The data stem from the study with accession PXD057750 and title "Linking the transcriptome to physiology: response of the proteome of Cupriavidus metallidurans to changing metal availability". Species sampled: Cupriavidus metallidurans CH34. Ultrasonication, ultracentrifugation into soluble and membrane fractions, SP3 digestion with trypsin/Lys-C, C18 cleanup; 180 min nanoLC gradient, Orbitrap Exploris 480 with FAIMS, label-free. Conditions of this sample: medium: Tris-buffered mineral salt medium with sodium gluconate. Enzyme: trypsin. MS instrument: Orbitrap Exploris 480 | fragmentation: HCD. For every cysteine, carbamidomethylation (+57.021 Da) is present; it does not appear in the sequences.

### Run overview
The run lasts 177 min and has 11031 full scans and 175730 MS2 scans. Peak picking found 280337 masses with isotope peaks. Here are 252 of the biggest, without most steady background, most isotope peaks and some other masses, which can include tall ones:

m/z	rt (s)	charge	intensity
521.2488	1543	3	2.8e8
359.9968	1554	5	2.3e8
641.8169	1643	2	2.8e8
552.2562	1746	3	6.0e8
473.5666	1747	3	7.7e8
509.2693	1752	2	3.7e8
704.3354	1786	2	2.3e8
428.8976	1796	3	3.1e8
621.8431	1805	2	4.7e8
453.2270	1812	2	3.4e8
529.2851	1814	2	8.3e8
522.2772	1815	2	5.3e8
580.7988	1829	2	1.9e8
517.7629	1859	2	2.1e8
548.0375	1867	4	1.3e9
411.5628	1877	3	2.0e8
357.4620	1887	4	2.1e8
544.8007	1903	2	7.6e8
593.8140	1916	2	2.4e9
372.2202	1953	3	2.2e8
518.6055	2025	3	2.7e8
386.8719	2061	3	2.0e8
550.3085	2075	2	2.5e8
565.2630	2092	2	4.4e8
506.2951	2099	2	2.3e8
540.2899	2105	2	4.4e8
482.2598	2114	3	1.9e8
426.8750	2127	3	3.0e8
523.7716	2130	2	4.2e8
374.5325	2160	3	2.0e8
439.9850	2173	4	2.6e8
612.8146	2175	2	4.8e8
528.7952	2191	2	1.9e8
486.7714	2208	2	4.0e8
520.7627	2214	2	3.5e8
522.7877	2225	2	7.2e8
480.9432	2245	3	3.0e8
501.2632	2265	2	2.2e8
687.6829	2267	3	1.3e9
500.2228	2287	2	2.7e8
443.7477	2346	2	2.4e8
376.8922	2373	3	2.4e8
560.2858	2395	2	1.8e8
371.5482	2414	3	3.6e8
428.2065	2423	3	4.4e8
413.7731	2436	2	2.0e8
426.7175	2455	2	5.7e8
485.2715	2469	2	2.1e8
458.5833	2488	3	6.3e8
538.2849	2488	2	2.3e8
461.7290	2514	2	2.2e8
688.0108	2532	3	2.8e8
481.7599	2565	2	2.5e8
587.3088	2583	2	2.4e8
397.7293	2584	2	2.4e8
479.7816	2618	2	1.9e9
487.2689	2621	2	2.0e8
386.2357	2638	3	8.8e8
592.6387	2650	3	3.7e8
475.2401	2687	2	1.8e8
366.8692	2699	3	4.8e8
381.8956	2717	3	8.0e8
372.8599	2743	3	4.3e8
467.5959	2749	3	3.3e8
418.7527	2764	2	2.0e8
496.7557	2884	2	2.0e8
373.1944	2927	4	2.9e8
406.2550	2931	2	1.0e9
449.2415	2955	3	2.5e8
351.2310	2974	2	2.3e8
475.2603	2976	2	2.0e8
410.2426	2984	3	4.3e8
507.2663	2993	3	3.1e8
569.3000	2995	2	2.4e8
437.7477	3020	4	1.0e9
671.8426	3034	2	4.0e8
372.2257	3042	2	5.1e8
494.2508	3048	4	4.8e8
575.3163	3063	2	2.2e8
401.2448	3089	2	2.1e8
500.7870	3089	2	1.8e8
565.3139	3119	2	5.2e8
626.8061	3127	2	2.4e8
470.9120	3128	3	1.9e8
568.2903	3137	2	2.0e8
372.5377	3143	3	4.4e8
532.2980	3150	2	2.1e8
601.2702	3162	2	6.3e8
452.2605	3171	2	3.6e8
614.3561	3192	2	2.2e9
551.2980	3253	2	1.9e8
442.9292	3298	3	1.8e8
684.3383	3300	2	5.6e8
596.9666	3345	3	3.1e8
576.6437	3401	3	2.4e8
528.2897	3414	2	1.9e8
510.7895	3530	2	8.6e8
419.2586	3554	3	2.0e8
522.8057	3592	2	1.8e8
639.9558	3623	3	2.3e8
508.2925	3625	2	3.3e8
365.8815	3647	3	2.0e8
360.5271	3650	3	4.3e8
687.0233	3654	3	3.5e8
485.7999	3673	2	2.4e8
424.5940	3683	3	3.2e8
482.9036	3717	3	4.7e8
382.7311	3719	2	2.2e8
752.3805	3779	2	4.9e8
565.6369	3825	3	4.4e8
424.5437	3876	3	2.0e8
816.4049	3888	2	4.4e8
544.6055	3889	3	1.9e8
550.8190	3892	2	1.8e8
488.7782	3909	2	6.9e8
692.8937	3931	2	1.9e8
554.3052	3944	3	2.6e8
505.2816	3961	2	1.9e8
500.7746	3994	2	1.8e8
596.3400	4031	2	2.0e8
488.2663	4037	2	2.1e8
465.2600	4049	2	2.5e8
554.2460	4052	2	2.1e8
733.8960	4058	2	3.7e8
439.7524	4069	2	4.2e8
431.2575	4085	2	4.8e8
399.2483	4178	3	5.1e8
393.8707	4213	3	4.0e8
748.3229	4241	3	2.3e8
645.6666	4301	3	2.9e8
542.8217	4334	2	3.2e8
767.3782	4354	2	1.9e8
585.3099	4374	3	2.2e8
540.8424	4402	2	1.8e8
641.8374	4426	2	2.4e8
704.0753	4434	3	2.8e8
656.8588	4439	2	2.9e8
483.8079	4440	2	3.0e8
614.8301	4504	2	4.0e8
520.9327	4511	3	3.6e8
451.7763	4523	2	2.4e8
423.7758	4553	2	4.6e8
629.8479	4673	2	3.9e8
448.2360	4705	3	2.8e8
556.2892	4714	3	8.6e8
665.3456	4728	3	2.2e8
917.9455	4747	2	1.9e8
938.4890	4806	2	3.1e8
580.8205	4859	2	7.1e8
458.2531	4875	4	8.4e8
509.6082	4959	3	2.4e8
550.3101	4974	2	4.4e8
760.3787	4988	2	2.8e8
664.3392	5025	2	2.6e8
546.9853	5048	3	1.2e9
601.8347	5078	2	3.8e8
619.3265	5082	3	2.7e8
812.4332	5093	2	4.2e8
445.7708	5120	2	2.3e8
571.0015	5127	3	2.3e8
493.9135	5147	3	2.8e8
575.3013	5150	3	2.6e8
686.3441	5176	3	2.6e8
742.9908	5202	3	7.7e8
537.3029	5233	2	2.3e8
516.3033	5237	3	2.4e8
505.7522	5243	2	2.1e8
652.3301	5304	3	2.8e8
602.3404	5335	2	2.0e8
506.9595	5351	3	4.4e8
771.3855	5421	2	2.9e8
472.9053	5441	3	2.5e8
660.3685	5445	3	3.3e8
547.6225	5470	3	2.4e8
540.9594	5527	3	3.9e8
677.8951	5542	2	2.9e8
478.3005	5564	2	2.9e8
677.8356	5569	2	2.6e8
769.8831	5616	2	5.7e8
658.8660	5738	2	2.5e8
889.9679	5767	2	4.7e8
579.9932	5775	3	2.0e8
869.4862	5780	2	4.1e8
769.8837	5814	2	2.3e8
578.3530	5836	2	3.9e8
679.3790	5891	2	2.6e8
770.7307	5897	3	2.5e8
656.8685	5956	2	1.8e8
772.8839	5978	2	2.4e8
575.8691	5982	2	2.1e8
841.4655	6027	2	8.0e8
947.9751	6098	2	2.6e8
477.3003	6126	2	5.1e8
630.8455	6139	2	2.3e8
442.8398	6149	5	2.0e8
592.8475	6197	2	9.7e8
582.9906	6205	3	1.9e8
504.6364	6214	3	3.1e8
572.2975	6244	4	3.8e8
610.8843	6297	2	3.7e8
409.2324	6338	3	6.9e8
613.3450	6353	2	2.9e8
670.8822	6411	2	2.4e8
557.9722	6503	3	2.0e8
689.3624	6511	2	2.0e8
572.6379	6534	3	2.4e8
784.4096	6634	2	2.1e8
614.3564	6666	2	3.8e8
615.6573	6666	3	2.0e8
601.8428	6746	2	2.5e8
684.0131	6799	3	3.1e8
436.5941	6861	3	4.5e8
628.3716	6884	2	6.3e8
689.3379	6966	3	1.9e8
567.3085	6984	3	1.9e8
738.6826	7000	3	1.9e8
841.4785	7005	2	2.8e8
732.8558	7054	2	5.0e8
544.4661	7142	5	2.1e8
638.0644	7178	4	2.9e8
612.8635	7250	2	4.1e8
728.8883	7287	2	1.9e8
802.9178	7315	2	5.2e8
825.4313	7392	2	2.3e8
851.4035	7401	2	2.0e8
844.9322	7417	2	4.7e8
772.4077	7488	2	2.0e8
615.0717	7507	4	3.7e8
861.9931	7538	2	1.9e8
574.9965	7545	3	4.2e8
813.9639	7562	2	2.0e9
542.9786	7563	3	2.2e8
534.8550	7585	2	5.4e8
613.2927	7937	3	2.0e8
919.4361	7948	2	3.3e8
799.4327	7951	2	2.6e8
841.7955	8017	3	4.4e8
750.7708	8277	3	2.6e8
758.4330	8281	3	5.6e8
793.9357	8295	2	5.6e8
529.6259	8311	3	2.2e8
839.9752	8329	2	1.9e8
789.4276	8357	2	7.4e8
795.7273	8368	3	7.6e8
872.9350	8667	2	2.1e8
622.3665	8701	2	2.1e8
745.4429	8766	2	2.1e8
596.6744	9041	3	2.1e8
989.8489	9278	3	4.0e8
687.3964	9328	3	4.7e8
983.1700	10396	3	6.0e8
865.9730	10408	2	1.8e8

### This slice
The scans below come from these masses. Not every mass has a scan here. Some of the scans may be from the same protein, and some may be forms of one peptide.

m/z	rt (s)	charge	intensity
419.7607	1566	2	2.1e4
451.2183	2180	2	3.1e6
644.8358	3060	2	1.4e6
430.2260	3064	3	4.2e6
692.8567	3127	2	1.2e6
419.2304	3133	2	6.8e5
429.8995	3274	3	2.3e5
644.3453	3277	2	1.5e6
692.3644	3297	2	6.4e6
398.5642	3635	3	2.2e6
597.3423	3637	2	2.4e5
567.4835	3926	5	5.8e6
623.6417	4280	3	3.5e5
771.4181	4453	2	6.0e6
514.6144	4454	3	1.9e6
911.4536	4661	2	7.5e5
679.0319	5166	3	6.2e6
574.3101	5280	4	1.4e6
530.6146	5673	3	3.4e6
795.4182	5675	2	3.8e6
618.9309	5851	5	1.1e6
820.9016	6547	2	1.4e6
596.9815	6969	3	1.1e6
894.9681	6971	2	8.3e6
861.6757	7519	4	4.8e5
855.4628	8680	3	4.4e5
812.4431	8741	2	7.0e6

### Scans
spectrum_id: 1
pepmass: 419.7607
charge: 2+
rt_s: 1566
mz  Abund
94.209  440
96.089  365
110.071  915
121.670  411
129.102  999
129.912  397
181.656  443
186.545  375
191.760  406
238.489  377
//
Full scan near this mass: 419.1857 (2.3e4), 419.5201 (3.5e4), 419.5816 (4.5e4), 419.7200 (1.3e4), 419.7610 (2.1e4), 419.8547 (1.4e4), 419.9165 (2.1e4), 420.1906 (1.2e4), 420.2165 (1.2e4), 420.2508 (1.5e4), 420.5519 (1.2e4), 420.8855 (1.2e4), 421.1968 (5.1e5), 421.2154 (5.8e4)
Ion assignments: none made
Interpretation: KLPPEVR
Conf.: less likely, 25%
Protein: Extra-cytoplasmic solute receptor (Bug) (bug, Q1LEX3), if the peptide is right

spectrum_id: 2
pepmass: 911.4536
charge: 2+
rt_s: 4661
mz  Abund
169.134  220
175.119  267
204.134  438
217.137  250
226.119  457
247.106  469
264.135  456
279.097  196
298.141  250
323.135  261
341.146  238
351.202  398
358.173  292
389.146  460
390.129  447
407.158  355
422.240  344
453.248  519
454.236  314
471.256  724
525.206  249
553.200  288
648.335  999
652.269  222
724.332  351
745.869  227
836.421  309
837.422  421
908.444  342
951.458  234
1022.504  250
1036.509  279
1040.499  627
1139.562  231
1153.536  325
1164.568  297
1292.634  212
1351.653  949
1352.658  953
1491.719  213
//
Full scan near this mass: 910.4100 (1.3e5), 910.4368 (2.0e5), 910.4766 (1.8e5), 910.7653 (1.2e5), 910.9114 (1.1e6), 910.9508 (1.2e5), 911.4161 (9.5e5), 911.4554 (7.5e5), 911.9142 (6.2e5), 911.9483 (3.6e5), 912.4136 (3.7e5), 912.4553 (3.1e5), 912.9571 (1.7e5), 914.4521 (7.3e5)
Ion assignments: b3-17 341.146, b3 358.173, b4-18 453.248, b4-17 454.236, b4 471.256, y9-18 1022.504, y9 1040.499, y10 1139.562, y12 1351.653, y12 iso1 1352.658
Interpretation: NDKLPDVPTFAEQGYK
Conf.: highly likely, 90%
Protein: Extra-cytoplasmic solute receptor (Bug) (bug, Q1LEX3)
Probable second peptide in the scan: QYDYVMANSTPEAFGK/2 at m/z 910.91, with y2 204.134, y3 351.202, b3 407.158, y4 422.240, y6 648.335

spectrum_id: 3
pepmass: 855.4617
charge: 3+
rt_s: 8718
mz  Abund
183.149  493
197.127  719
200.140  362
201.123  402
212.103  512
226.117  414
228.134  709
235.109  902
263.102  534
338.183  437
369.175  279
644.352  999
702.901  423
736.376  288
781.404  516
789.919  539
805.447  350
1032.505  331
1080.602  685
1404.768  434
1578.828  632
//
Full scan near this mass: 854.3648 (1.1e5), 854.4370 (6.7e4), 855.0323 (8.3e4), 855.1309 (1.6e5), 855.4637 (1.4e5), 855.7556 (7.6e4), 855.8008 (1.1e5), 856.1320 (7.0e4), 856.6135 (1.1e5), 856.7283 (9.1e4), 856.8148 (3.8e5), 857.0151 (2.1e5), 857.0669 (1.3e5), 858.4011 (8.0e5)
Ion assignments: int PV 197.127, int NL-28 200.140, int LS 201.123, int PN 212.103, int NL 228.134, a2 235.109, b2 263.102, y6 644.352, y13^2+ 702.901, y7 781.404, y15^2+ 789.919, y10 1080.602, y13 1404.768, y15 1578.828
Interpretation: DFTPVVNLVSSPNILSVHPGFPAR picked at isotope +1
Conf.: highly likely, 90%
Protein: Extra-cytoplasmic solute receptor (Bug) (bug, Q1LEX3)

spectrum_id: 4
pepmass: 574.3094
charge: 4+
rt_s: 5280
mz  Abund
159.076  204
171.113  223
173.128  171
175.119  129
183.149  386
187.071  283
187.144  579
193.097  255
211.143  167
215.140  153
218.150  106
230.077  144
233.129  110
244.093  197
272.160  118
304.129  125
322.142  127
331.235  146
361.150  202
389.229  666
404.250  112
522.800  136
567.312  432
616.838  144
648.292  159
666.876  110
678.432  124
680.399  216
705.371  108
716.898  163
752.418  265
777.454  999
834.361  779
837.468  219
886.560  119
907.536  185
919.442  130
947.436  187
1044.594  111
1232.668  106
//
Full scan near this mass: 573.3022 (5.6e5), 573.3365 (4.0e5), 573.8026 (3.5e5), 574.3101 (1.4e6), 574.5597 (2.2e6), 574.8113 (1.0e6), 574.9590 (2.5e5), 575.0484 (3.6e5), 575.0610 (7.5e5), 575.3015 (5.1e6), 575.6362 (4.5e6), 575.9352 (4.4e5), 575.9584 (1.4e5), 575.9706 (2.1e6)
Ion assignments: a2 159.076, b2 187.071, y2 218.150, b3 244.093, int TLG 272.160, int GYT-18 304.129, int GYT 322.142, y3 331.235, y10^2+ 522.800, y12^2+ 616.838, y6 678.432, y14^2+ 716.898, y15^2+ 752.418, y17^2+ 837.468, y9 907.536, y10 1044.594, y12 1232.668
Interpretation: ADGYTLGLATVSTHGTAPHLLAK
Conf.: almost certain, 99%
Protein: Extra-cytoplasmic solute receptor (Bug) (bug, Q1LEX3)

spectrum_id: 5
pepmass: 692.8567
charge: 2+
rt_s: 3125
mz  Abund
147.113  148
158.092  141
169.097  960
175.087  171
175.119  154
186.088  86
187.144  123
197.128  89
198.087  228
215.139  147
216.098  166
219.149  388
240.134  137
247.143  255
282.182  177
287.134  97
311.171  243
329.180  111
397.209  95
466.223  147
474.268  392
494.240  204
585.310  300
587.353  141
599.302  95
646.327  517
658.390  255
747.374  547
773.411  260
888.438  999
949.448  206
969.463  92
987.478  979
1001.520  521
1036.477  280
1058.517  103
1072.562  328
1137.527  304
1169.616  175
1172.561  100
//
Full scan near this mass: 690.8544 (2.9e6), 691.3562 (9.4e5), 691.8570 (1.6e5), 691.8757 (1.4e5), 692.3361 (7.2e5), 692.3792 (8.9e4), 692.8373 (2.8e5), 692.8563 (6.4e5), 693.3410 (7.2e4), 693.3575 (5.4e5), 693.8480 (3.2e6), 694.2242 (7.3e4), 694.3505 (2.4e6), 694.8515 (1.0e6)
Ion assignments: y1 147.113, b3-18 198.087, b3 216.098, int APA 240.134, int PAL 282.182, int PALN[+0.9840] 397.209, y5 474.268, y12^2+ 585.310, y6 587.353, y7 658.390, y8 773.411, y9 888.438, y10 1001.520, y11 1072.562, y12 1169.616
Interpretation: GSAPALN[+0.9840]DAIGGNVK
Conf.: almost certain, 99%
Protein: Extra-cytoplasmic solute receptor (Bug) (bug, Q1LEX3)

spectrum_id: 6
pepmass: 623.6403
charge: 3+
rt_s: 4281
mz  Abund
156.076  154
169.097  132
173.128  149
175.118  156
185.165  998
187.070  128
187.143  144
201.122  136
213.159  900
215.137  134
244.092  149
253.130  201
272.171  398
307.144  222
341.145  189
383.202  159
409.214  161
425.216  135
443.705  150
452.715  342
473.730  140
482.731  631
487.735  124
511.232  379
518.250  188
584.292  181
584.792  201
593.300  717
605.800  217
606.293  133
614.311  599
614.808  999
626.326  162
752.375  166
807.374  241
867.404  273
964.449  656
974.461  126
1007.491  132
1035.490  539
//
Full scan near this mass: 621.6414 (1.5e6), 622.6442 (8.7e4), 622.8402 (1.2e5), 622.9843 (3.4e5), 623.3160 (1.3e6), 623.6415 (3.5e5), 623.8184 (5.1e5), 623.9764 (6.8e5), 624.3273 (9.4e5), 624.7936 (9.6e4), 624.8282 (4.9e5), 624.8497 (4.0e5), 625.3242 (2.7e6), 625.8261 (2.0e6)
Relative to scan 4, the neutral mass is about 425.31 Da lighter. The peaks in common include that scan's b2 and b3. Moved by the same mass: that scan's y6 to 253.130 (y2 here), y12 to 807.374 (y8 here).
Ion assignments: y1 156.076, b2 187.070, b3 244.092, y2 253.130, y4 425.216, y8 807.374, y10 1007.491
Interpretation: ADGYTLGLATVSTHGTAPH
Conf.: more likely than not, 80%
Protein: Extra-cytoplasmic solute receptor (Bug) (bug, Q1LEX3), if the peptide is right

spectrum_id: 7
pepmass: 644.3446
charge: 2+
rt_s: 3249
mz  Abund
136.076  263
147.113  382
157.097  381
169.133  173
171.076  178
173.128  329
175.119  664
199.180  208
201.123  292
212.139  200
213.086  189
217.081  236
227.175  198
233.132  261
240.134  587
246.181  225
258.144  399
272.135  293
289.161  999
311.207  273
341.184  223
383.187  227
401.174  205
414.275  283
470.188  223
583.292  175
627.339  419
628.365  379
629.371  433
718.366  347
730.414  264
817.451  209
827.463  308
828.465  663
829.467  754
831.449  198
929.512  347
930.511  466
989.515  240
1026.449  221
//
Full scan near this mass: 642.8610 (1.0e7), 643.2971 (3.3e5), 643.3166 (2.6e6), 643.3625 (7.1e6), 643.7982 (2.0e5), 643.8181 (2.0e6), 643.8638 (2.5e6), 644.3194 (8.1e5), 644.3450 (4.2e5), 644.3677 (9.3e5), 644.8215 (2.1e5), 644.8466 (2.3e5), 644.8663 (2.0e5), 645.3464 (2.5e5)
Ion assignments: b2 157.097, y1 175.119, b8 627.339, y7 718.366, y8 831.449, y10 989.515
Interpretation: VGAAGTIGMNAVAR
Conf.: highly likely, 90%
Protein: Extra-cytoplasmic solute receptor (Bug) (bug, Q1LEX3)

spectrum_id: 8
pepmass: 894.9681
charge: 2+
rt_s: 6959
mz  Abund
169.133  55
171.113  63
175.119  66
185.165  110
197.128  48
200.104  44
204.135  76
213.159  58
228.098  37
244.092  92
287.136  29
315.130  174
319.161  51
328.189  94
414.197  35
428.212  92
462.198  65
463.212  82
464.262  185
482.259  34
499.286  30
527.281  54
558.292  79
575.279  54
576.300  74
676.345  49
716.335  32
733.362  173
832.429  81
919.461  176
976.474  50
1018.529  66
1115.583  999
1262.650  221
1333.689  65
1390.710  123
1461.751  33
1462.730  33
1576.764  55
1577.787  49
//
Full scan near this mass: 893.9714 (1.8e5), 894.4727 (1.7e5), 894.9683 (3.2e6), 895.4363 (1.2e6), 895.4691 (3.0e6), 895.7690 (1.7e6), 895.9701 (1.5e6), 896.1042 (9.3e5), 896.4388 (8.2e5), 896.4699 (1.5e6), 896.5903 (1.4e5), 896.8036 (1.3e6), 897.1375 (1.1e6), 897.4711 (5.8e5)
Ion assignments: int PV-28 169.133, y1 175.119, a2 185.165, int PV 197.128, int AGA 200.104, b2 213.159, int DAG 244.092, int DAGA 315.130, b3 328.189, y4 464.262, a6 499.286, b6 527.281, y11^2+ 558.292, y6 676.345, y7-17 716.335, y7 733.362, y8 832.429, y9 919.461, y10 1018.529, y11 1115.583, y12 1262.650, y13 1333.689, y14 1390.710, y15 1461.751, y16 1576.764
Interpretation: LVDAGAFPVSVGPDAFAR
Conf.: almost certain, 99%
Protein: Extra-cytoplasmic solute receptor (Bug) (bug, Q1LEX3)

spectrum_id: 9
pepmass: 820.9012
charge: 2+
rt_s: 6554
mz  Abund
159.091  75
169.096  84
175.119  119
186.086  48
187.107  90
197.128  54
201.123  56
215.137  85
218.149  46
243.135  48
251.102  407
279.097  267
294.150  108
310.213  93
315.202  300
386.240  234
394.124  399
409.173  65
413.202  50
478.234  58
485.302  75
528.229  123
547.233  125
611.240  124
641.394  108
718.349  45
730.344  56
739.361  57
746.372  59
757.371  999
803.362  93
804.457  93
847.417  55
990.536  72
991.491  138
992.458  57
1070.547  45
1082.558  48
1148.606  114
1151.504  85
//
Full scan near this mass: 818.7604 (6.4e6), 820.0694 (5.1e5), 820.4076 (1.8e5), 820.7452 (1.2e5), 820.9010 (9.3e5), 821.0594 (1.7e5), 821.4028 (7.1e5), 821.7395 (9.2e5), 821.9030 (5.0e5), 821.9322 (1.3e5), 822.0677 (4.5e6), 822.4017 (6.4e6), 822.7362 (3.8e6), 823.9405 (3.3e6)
Ion assignments: imm. W 159.091, int AP 169.096, int VS 187.107, y2-17 201.123, y2 218.149, a2 251.102, b2 279.097, y3 315.202, y4 386.240, b3 394.124, y5 485.302, y7 641.394, y8 804.457, y9 990.536, y11 1148.606
Interpretation: DYDVSAWYGVVAPAK
Conf.: almost certain, 99%
Protein: Extra-cytoplasmic solute receptor (Bug) (bug, Q1LEX3)

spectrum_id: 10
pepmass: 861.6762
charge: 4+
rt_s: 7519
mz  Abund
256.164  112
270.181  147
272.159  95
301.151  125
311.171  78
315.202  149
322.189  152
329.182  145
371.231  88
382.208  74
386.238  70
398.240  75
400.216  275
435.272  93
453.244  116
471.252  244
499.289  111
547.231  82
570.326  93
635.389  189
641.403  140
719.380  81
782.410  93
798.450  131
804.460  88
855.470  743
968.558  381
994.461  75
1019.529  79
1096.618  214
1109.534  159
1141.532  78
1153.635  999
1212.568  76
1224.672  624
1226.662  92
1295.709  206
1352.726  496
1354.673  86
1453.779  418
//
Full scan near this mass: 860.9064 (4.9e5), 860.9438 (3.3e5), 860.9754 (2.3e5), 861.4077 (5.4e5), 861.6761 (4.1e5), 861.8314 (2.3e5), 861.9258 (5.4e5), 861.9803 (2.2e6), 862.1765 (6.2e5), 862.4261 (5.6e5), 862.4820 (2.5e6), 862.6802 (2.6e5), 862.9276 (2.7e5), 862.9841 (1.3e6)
Relative to scan 9, the neutral mass is about 1802.89 Da heavier. Recurring here: that scan's y3, y4, y7 and y8.
Ion assignments: y3 315.202, y4 386.238, b4-18 453.244, b4 471.252, y7 641.403, b7 782.410, y8 804.460
Interpretation: NDKLPDVPTFAEQGYKDYDVSAWYGVVAPAK
Conf.: about even, 60%
Protein: Extra-cytoplasmic solute receptor (Bug) (bug, Q1LEX3), if the peptide is right
Probable second peptide in the scan: VAVTGAAGQIGYSLLFR/2 at m/z 861.98, with b3 270.181, y2 322.189, b4 371.231, y3 435.272, b6 499.289, b7 570.326, y5 635.389, y6 798.450, y7 855.470, y8 968.558, y9 1096.618, y10 1153.635, y11 1224.672, y12 1295.709, y13 1352.726, y14 1453.779

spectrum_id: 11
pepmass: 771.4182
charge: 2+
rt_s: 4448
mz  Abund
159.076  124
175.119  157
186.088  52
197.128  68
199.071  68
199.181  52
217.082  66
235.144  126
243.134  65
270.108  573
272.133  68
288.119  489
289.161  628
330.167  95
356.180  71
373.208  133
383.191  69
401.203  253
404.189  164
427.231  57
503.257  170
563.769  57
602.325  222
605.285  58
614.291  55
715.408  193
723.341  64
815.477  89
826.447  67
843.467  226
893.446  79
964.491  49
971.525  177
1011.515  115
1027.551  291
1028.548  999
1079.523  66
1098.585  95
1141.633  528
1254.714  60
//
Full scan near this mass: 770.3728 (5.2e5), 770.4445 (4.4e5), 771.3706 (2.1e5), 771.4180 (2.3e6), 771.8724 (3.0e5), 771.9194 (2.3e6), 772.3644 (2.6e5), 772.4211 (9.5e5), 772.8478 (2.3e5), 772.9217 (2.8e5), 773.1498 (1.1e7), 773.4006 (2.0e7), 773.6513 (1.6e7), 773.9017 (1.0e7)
Ion assignments: b2 159.076, y1 175.119, int GQ 186.088, int SE-18 199.071, int SE 217.082, int EI 243.134, b3-18 270.108, y2-17 272.133, b3 288.119, y2 289.161, int SEI 330.167, a4 373.208, b4-18 383.191, b4 401.203, y3 404.189, int LGQQ 427.231, y4 503.257, y5 602.325, y6 715.408, y7-17 826.447, y7 843.467, y8 971.525, y9-17 1011.515, y9 1028.548, y10 1141.633, y11 1254.714
Interpretation: ASEILGQQIVVDNR
Conf.: almost certain, 99%
Protein: Extra-cytoplasmic solute receptor (Bug) (bug, Q1LEX3)

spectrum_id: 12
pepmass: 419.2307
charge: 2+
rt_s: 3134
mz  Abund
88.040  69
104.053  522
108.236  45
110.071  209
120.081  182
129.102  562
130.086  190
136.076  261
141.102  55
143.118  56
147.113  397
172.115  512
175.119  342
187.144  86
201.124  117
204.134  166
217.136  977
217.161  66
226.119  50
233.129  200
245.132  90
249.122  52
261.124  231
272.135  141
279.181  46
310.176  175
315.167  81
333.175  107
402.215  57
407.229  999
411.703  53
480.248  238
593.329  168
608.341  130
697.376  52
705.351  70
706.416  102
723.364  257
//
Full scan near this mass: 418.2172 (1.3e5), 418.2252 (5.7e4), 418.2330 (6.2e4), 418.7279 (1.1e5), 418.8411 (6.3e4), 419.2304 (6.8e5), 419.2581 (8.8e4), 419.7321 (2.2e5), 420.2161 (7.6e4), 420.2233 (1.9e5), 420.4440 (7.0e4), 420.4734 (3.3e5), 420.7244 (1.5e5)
Ion assignments: imm. M 104.053, y1-18 129.102, y1-17 130.086, imm. Y 136.076, y1 147.113, int IS 201.124, a2 217.136, int PY-28 233.129, b2 245.132, int PY 261.124, y2 310.176, y3 407.229, y5 593.329, y6 706.416
Interpretation: MISVPYK
Conf.: almost certain, 98%
Protein: Extra-cytoplasmic solute receptor (Bug) (bug, Q1LEX3)

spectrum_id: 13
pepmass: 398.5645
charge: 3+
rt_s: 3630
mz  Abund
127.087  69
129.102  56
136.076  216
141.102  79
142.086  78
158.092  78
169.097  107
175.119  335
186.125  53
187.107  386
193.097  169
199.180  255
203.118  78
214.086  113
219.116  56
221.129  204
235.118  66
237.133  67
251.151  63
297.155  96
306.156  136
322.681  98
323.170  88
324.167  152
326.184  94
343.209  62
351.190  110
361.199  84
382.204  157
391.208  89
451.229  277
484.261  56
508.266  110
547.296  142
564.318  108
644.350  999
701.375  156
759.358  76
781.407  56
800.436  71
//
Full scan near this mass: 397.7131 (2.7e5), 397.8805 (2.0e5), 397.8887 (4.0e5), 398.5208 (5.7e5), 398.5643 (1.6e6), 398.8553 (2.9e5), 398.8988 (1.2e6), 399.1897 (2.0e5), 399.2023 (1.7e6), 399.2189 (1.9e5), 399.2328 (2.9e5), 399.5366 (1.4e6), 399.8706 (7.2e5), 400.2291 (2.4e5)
Ion assignments: int PA-28 141.102, y1-17 158.092, int PA 169.097, y1 175.119, int SV 187.107, a2 199.180, int HP 235.118, y4-17^2+ 237.133, int SVH-18 306.156, y6^2+ 322.681, int SVH 324.167, y3-17 326.184, y3 343.209, y7^2+ 391.208, y9^2+ 484.261, y5 547.296, y6 644.350, y7 781.407
Interpretation: ILSVHPGFPAR
Conf.: almost certain, 99%
Protein: Extra-cytoplasmic solute receptor (Bug) (bug, Q1LEX3)

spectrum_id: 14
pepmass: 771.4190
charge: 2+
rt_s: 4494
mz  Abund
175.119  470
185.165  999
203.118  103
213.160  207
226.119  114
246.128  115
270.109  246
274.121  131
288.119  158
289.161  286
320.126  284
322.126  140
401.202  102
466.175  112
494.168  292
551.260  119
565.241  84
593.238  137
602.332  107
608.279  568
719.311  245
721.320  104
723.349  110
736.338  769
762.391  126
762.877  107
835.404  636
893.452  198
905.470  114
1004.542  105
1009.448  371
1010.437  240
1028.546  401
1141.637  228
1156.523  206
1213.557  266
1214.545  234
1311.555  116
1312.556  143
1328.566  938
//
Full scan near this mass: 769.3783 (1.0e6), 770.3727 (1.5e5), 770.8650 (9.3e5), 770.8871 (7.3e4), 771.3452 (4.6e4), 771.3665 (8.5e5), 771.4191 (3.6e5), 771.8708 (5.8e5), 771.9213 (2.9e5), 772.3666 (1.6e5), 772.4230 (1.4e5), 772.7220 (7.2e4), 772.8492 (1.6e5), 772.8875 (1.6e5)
Same precursor as scan 11. Recurring here: that scan's b3, b4, y1, y2, y5, y9 and y10.
Ion assignments: y1 175.119, b3-18 270.109, b3 288.119, y2 289.161, b4 401.202, y5 602.332, y9 1028.546, y10 1141.637
Interpretation: ASEILGQQIVVDNR
Conf.: highly likely, 90%
Protein: Extra-cytoplasmic solute receptor (Bug) (bug, Q1LEX3)

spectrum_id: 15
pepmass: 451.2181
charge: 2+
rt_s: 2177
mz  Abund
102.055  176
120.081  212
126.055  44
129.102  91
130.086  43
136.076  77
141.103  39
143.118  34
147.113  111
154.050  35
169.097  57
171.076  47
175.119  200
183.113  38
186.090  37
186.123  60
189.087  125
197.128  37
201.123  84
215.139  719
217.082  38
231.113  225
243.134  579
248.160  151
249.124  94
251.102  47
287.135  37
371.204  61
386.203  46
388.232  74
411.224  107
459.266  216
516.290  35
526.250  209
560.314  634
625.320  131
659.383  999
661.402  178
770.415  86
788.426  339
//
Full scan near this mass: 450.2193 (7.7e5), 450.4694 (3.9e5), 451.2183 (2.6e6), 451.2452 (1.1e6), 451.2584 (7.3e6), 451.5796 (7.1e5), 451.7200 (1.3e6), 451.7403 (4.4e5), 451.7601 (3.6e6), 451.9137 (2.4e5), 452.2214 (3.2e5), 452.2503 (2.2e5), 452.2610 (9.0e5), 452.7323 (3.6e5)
Ion assignments: a1 102.055, imm. F 120.081, y1-18 129.102, y1-17 130.086, imm. Y 136.076, y1 147.113, y2 248.160, a2 249.124, y3 411.224, y4 526.250, y5 625.320
Interpretation: EFVDYTK
Conf.: almost certain, 99%
Protein: Extra-cytoplasmic solute receptor (Bug) (bug, Q1LEX3)

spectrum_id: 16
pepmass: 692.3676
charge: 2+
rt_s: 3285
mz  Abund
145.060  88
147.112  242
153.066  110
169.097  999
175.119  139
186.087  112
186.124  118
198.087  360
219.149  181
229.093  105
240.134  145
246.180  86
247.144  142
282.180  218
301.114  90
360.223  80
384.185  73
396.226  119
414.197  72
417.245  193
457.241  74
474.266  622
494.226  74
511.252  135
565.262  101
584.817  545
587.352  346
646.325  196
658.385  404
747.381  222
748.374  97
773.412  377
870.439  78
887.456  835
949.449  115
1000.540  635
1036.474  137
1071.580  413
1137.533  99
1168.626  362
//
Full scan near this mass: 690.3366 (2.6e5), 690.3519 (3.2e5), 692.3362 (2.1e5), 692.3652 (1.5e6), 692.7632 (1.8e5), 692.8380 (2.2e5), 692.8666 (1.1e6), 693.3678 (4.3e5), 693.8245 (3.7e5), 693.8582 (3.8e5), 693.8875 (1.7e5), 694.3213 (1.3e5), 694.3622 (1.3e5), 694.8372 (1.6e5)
Compared with scan 5, this peptide measures about 0.98 Da lighter. Recurring here: scan 5's y1, y5, y6, y7 and y8. Shifted by that mass, divided by the ion's charge: scan 5's y9 to 887.456, y10 to 1000.540, y11 to 1071.580, y12 to 1168.626, y12^2+ to 584.817.
Ion assignments: b2 145.060, y1 147.112, int AP 169.097, b3-18 198.087, int GGN 229.093, int APA 240.134, y2 246.180, int PAL 282.180, int NDA 301.114, y3 360.223, b5 384.185, int PALN 396.226, int ALND 414.197, y4 417.245, y5-17 457.241, y5 474.266, int PALND 511.252, y12^2+ 584.817, y6 587.352, y7 658.385, y8 773.412, y9 887.456, y10 1000.540, y11 1071.580, y12 1168.626
Interpretation: GSAPALNDAIGGNVK
Conf.: almost certain, 99%
Protein: Extra-cytoplasmic solute receptor (Bug) (bug, Q1LEX3)

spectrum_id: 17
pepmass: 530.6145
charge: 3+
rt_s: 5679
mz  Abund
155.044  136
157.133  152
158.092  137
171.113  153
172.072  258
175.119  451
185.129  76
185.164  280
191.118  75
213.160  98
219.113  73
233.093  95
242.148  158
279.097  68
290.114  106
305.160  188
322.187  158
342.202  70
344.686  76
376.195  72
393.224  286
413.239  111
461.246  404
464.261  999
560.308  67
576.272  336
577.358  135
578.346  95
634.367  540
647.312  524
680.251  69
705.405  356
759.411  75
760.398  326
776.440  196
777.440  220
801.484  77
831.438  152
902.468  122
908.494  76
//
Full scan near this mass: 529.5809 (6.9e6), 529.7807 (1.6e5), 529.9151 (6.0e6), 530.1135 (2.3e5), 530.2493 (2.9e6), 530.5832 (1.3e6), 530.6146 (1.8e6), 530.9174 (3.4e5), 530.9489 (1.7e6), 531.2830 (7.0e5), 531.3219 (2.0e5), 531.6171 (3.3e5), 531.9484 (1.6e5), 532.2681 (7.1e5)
Ion assignments: y1-17 158.092, y1 175.119, a2 185.164, b2 213.160, b3 342.202, b4 413.239, y4 461.246, b5 560.308, y5 576.272, y6 647.312, y7 760.398, y8 831.438, y9 902.468
Interpretation: LVEAFQAALADANTR
Conf.: almost certain, 99%
Protein: Extra-cytoplasmic solute receptor (Bug) (bug, Q1LEX3)

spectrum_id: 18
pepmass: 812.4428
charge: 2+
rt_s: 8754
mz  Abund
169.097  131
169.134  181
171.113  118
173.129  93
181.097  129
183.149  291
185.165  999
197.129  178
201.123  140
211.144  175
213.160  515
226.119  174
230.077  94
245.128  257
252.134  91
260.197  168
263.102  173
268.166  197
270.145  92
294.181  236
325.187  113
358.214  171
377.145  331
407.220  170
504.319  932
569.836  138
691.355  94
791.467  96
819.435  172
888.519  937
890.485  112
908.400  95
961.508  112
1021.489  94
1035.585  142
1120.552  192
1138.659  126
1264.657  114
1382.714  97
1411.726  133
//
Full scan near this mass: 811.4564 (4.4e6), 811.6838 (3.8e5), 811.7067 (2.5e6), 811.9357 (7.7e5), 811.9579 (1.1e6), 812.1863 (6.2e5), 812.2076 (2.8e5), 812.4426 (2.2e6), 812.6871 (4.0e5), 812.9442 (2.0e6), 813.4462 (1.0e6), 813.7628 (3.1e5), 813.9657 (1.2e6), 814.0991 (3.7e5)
Ion assignments: int SL-28 173.129, int LP-28 183.149, a2 185.165, int SL 201.123, int LP 211.144, b2 213.160, int DN 230.077, int FP 245.128, y2 260.197, int FD 263.102, int LPF 358.214, int FDN 377.145, y4 504.319, y7 791.467, y8 888.519, y9 1035.585, y11 1264.657, y12 1411.726
Interpretation: VIFDNFPSSLPFIK
Conf.: almost certain, 99%
Protein: Extra-cytoplasmic solute receptor (Bug) (bug, Q1LEX3)

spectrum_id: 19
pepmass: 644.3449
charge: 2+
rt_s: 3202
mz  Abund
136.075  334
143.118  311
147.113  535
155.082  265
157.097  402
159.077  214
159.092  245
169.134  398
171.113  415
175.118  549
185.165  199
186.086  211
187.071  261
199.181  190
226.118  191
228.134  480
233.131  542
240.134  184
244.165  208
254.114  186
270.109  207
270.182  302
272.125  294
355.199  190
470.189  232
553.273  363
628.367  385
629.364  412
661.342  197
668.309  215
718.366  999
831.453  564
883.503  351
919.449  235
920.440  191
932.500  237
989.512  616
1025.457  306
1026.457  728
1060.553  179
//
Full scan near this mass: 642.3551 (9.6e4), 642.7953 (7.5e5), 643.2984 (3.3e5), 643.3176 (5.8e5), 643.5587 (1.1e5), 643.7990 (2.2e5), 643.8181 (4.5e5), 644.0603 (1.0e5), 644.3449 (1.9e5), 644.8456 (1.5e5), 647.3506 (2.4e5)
Same precursor as scan 7. Recurring here: scan 7's b2, y1, y7, y8 and y10.
Ion assignments: b2 157.097, y1 175.118, b3 228.134, y6 661.342, y7 718.366, y8 831.453, y9 932.500, y10 989.512, y11 1060.553
Interpretation: VGAAGTIGMNAVAR
Conf.: almost certain, 99%
Protein: Extra-cytoplasmic solute receptor (Bug) (bug, Q1LEX3)

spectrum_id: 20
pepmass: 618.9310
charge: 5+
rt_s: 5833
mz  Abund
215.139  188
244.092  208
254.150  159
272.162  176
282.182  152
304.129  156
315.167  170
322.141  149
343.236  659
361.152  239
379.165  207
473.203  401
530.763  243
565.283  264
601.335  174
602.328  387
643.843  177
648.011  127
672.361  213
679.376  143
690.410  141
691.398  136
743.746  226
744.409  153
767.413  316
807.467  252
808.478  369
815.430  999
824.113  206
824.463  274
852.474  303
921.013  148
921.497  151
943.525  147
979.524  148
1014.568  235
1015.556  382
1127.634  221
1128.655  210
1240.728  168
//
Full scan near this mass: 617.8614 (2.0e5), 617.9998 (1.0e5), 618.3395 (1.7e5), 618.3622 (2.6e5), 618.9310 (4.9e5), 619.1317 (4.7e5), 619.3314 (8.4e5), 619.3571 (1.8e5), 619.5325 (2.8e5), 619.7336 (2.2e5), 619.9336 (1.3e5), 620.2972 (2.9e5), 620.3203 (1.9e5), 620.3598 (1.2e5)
Against scan 4, the neutral mass is about 796.41 Da heavier. Shared peaks include that scan's b3. Moved by the same mass, divided by the ion's charge: that scan's y2 to 1014.568 (y9 here), y3 to 1127.634 (y10 here), y10^2+ to 921.013 (y17^2+ here).
Ion assignments: int TL 215.139, b3 244.092, int TLG-18 254.150, int TLG 272.162, int GYT-18 304.129, int GYT 322.141, y3 343.236, int PPYD 473.203, y18^3+ 648.011, y21^3+ 743.746, y22^3+ 767.413, y7 815.430, b25^3+ 824.113, y16^2+ 852.474, y17^2+ 921.013, y8 943.525, y9 1014.568, y10 1127.634, y11 1240.728
Interpretation: ADGYTLGLATVSTHGTAPHLLAKPPYDPVK
Conf.: highly likely, 90%
Protein: Extra-cytoplasmic solute receptor (Bug) (bug, Q1LEX3)

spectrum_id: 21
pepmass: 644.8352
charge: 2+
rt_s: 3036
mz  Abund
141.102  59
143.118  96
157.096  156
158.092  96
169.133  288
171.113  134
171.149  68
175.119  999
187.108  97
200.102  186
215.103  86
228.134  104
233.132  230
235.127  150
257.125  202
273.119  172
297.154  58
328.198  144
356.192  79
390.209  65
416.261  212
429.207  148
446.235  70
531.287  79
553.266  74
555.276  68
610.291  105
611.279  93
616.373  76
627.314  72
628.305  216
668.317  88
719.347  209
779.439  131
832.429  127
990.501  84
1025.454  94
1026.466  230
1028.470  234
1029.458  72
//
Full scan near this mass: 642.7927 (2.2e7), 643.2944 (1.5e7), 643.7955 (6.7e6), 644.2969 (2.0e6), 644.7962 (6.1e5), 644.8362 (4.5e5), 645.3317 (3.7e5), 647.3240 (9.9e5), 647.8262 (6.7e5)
Against scan 19, this peptide measures about 0.98 Da heavier. Recurring here: scan 19's b2, b3 and y1. Moved by the same mass: scan 19's y7 to 719.347, y8 to 832.429, y10 to 990.501.
Ion assignments: b2 157.096, y1-17 158.092, y1 175.119, int GAA 200.102, b3 228.134, int GAAG 257.125, y3-17 328.198, b5 356.192, y4 416.261, y5 531.287, y7 719.347, y8 832.429, y10 990.501
Interpretation: VGAAGTIGMN[+0.9840]AVAR
Conf.: almost certain, 99%
Protein: Extra-cytoplasmic solute receptor (Bug) (bug, Q1LEX3)

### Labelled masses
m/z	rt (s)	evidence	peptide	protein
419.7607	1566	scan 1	KLPPEVR (only a guess)	bug, if the peptide is right
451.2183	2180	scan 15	EFVDYTK	bug
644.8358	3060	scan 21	VGAAGTIGMN[+0.9840]AVAR	bug
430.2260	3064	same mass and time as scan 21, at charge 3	VGAAGTIGMN[+0.9840]AVAR	bug
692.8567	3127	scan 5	GSAPALN[+0.9840]DAIGGNVK	bug
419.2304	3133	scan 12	MISVPYK	bug
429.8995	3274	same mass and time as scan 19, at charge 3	VGAAGTIGMNAVAR	bug
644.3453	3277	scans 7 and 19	VGAAGTIGMNAVAR	bug
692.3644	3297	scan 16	GSAPALNDAIGGNVK	bug
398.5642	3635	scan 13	ILSVHPGFPAR	bug
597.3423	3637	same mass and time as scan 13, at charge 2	ILSVHPGFPAR	bug
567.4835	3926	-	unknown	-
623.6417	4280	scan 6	ADGYTLGLATVSTHGTAPH (uncertain)	bug, if the peptide is right
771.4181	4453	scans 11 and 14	ASEILGQQIVVDNR	bug
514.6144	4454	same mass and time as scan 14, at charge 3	ASEILGQQIVVDNR	bug
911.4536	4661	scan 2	NDKLPDVPTFAEQGYK	bug
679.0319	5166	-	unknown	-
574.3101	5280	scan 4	ADGYTLGLATVSTHGTAPHLLAK	bug
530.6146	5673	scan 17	LVEAFQAALADANTR	bug
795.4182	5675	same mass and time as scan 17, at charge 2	LVEAFQAALADANTR	bug
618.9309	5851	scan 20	ADGYTLGLATVSTHGTAPHLLAKPPYDPVK	bug
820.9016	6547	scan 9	DYDVSAWYGVVAPAK	bug
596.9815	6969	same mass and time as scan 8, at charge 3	LVDAGAFPVSVGPDAFAR	bug
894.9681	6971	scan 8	LVDAGAFPVSVGPDAFAR	bug
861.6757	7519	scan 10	NDKLPDVPTFAEQGYKDYDVSAWYGVVAPAK (uncertain)	bug, if the peptide is right
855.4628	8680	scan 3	DFTPVVNLVSSPNILSVHPGFPAR picked at isotope +1	bug
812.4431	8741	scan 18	VIFDNFPSSLPFIK	bug

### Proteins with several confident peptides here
- Scans 2, 3, 4, 5, 7, 8, 9, 11, 12, 13, 14, 15, 16, 17, 18, 19, 20 and 21: 14 peptides of Extra-cytoplasmic solute receptor (Bug) (bug, Q1LEX3). These scans cover residues 60-87, 90-143, 147-153, 185-220, 235-265, 274-288 and 291-308 of its 329 residues. Scans 1, 6 and 10 may belong here too.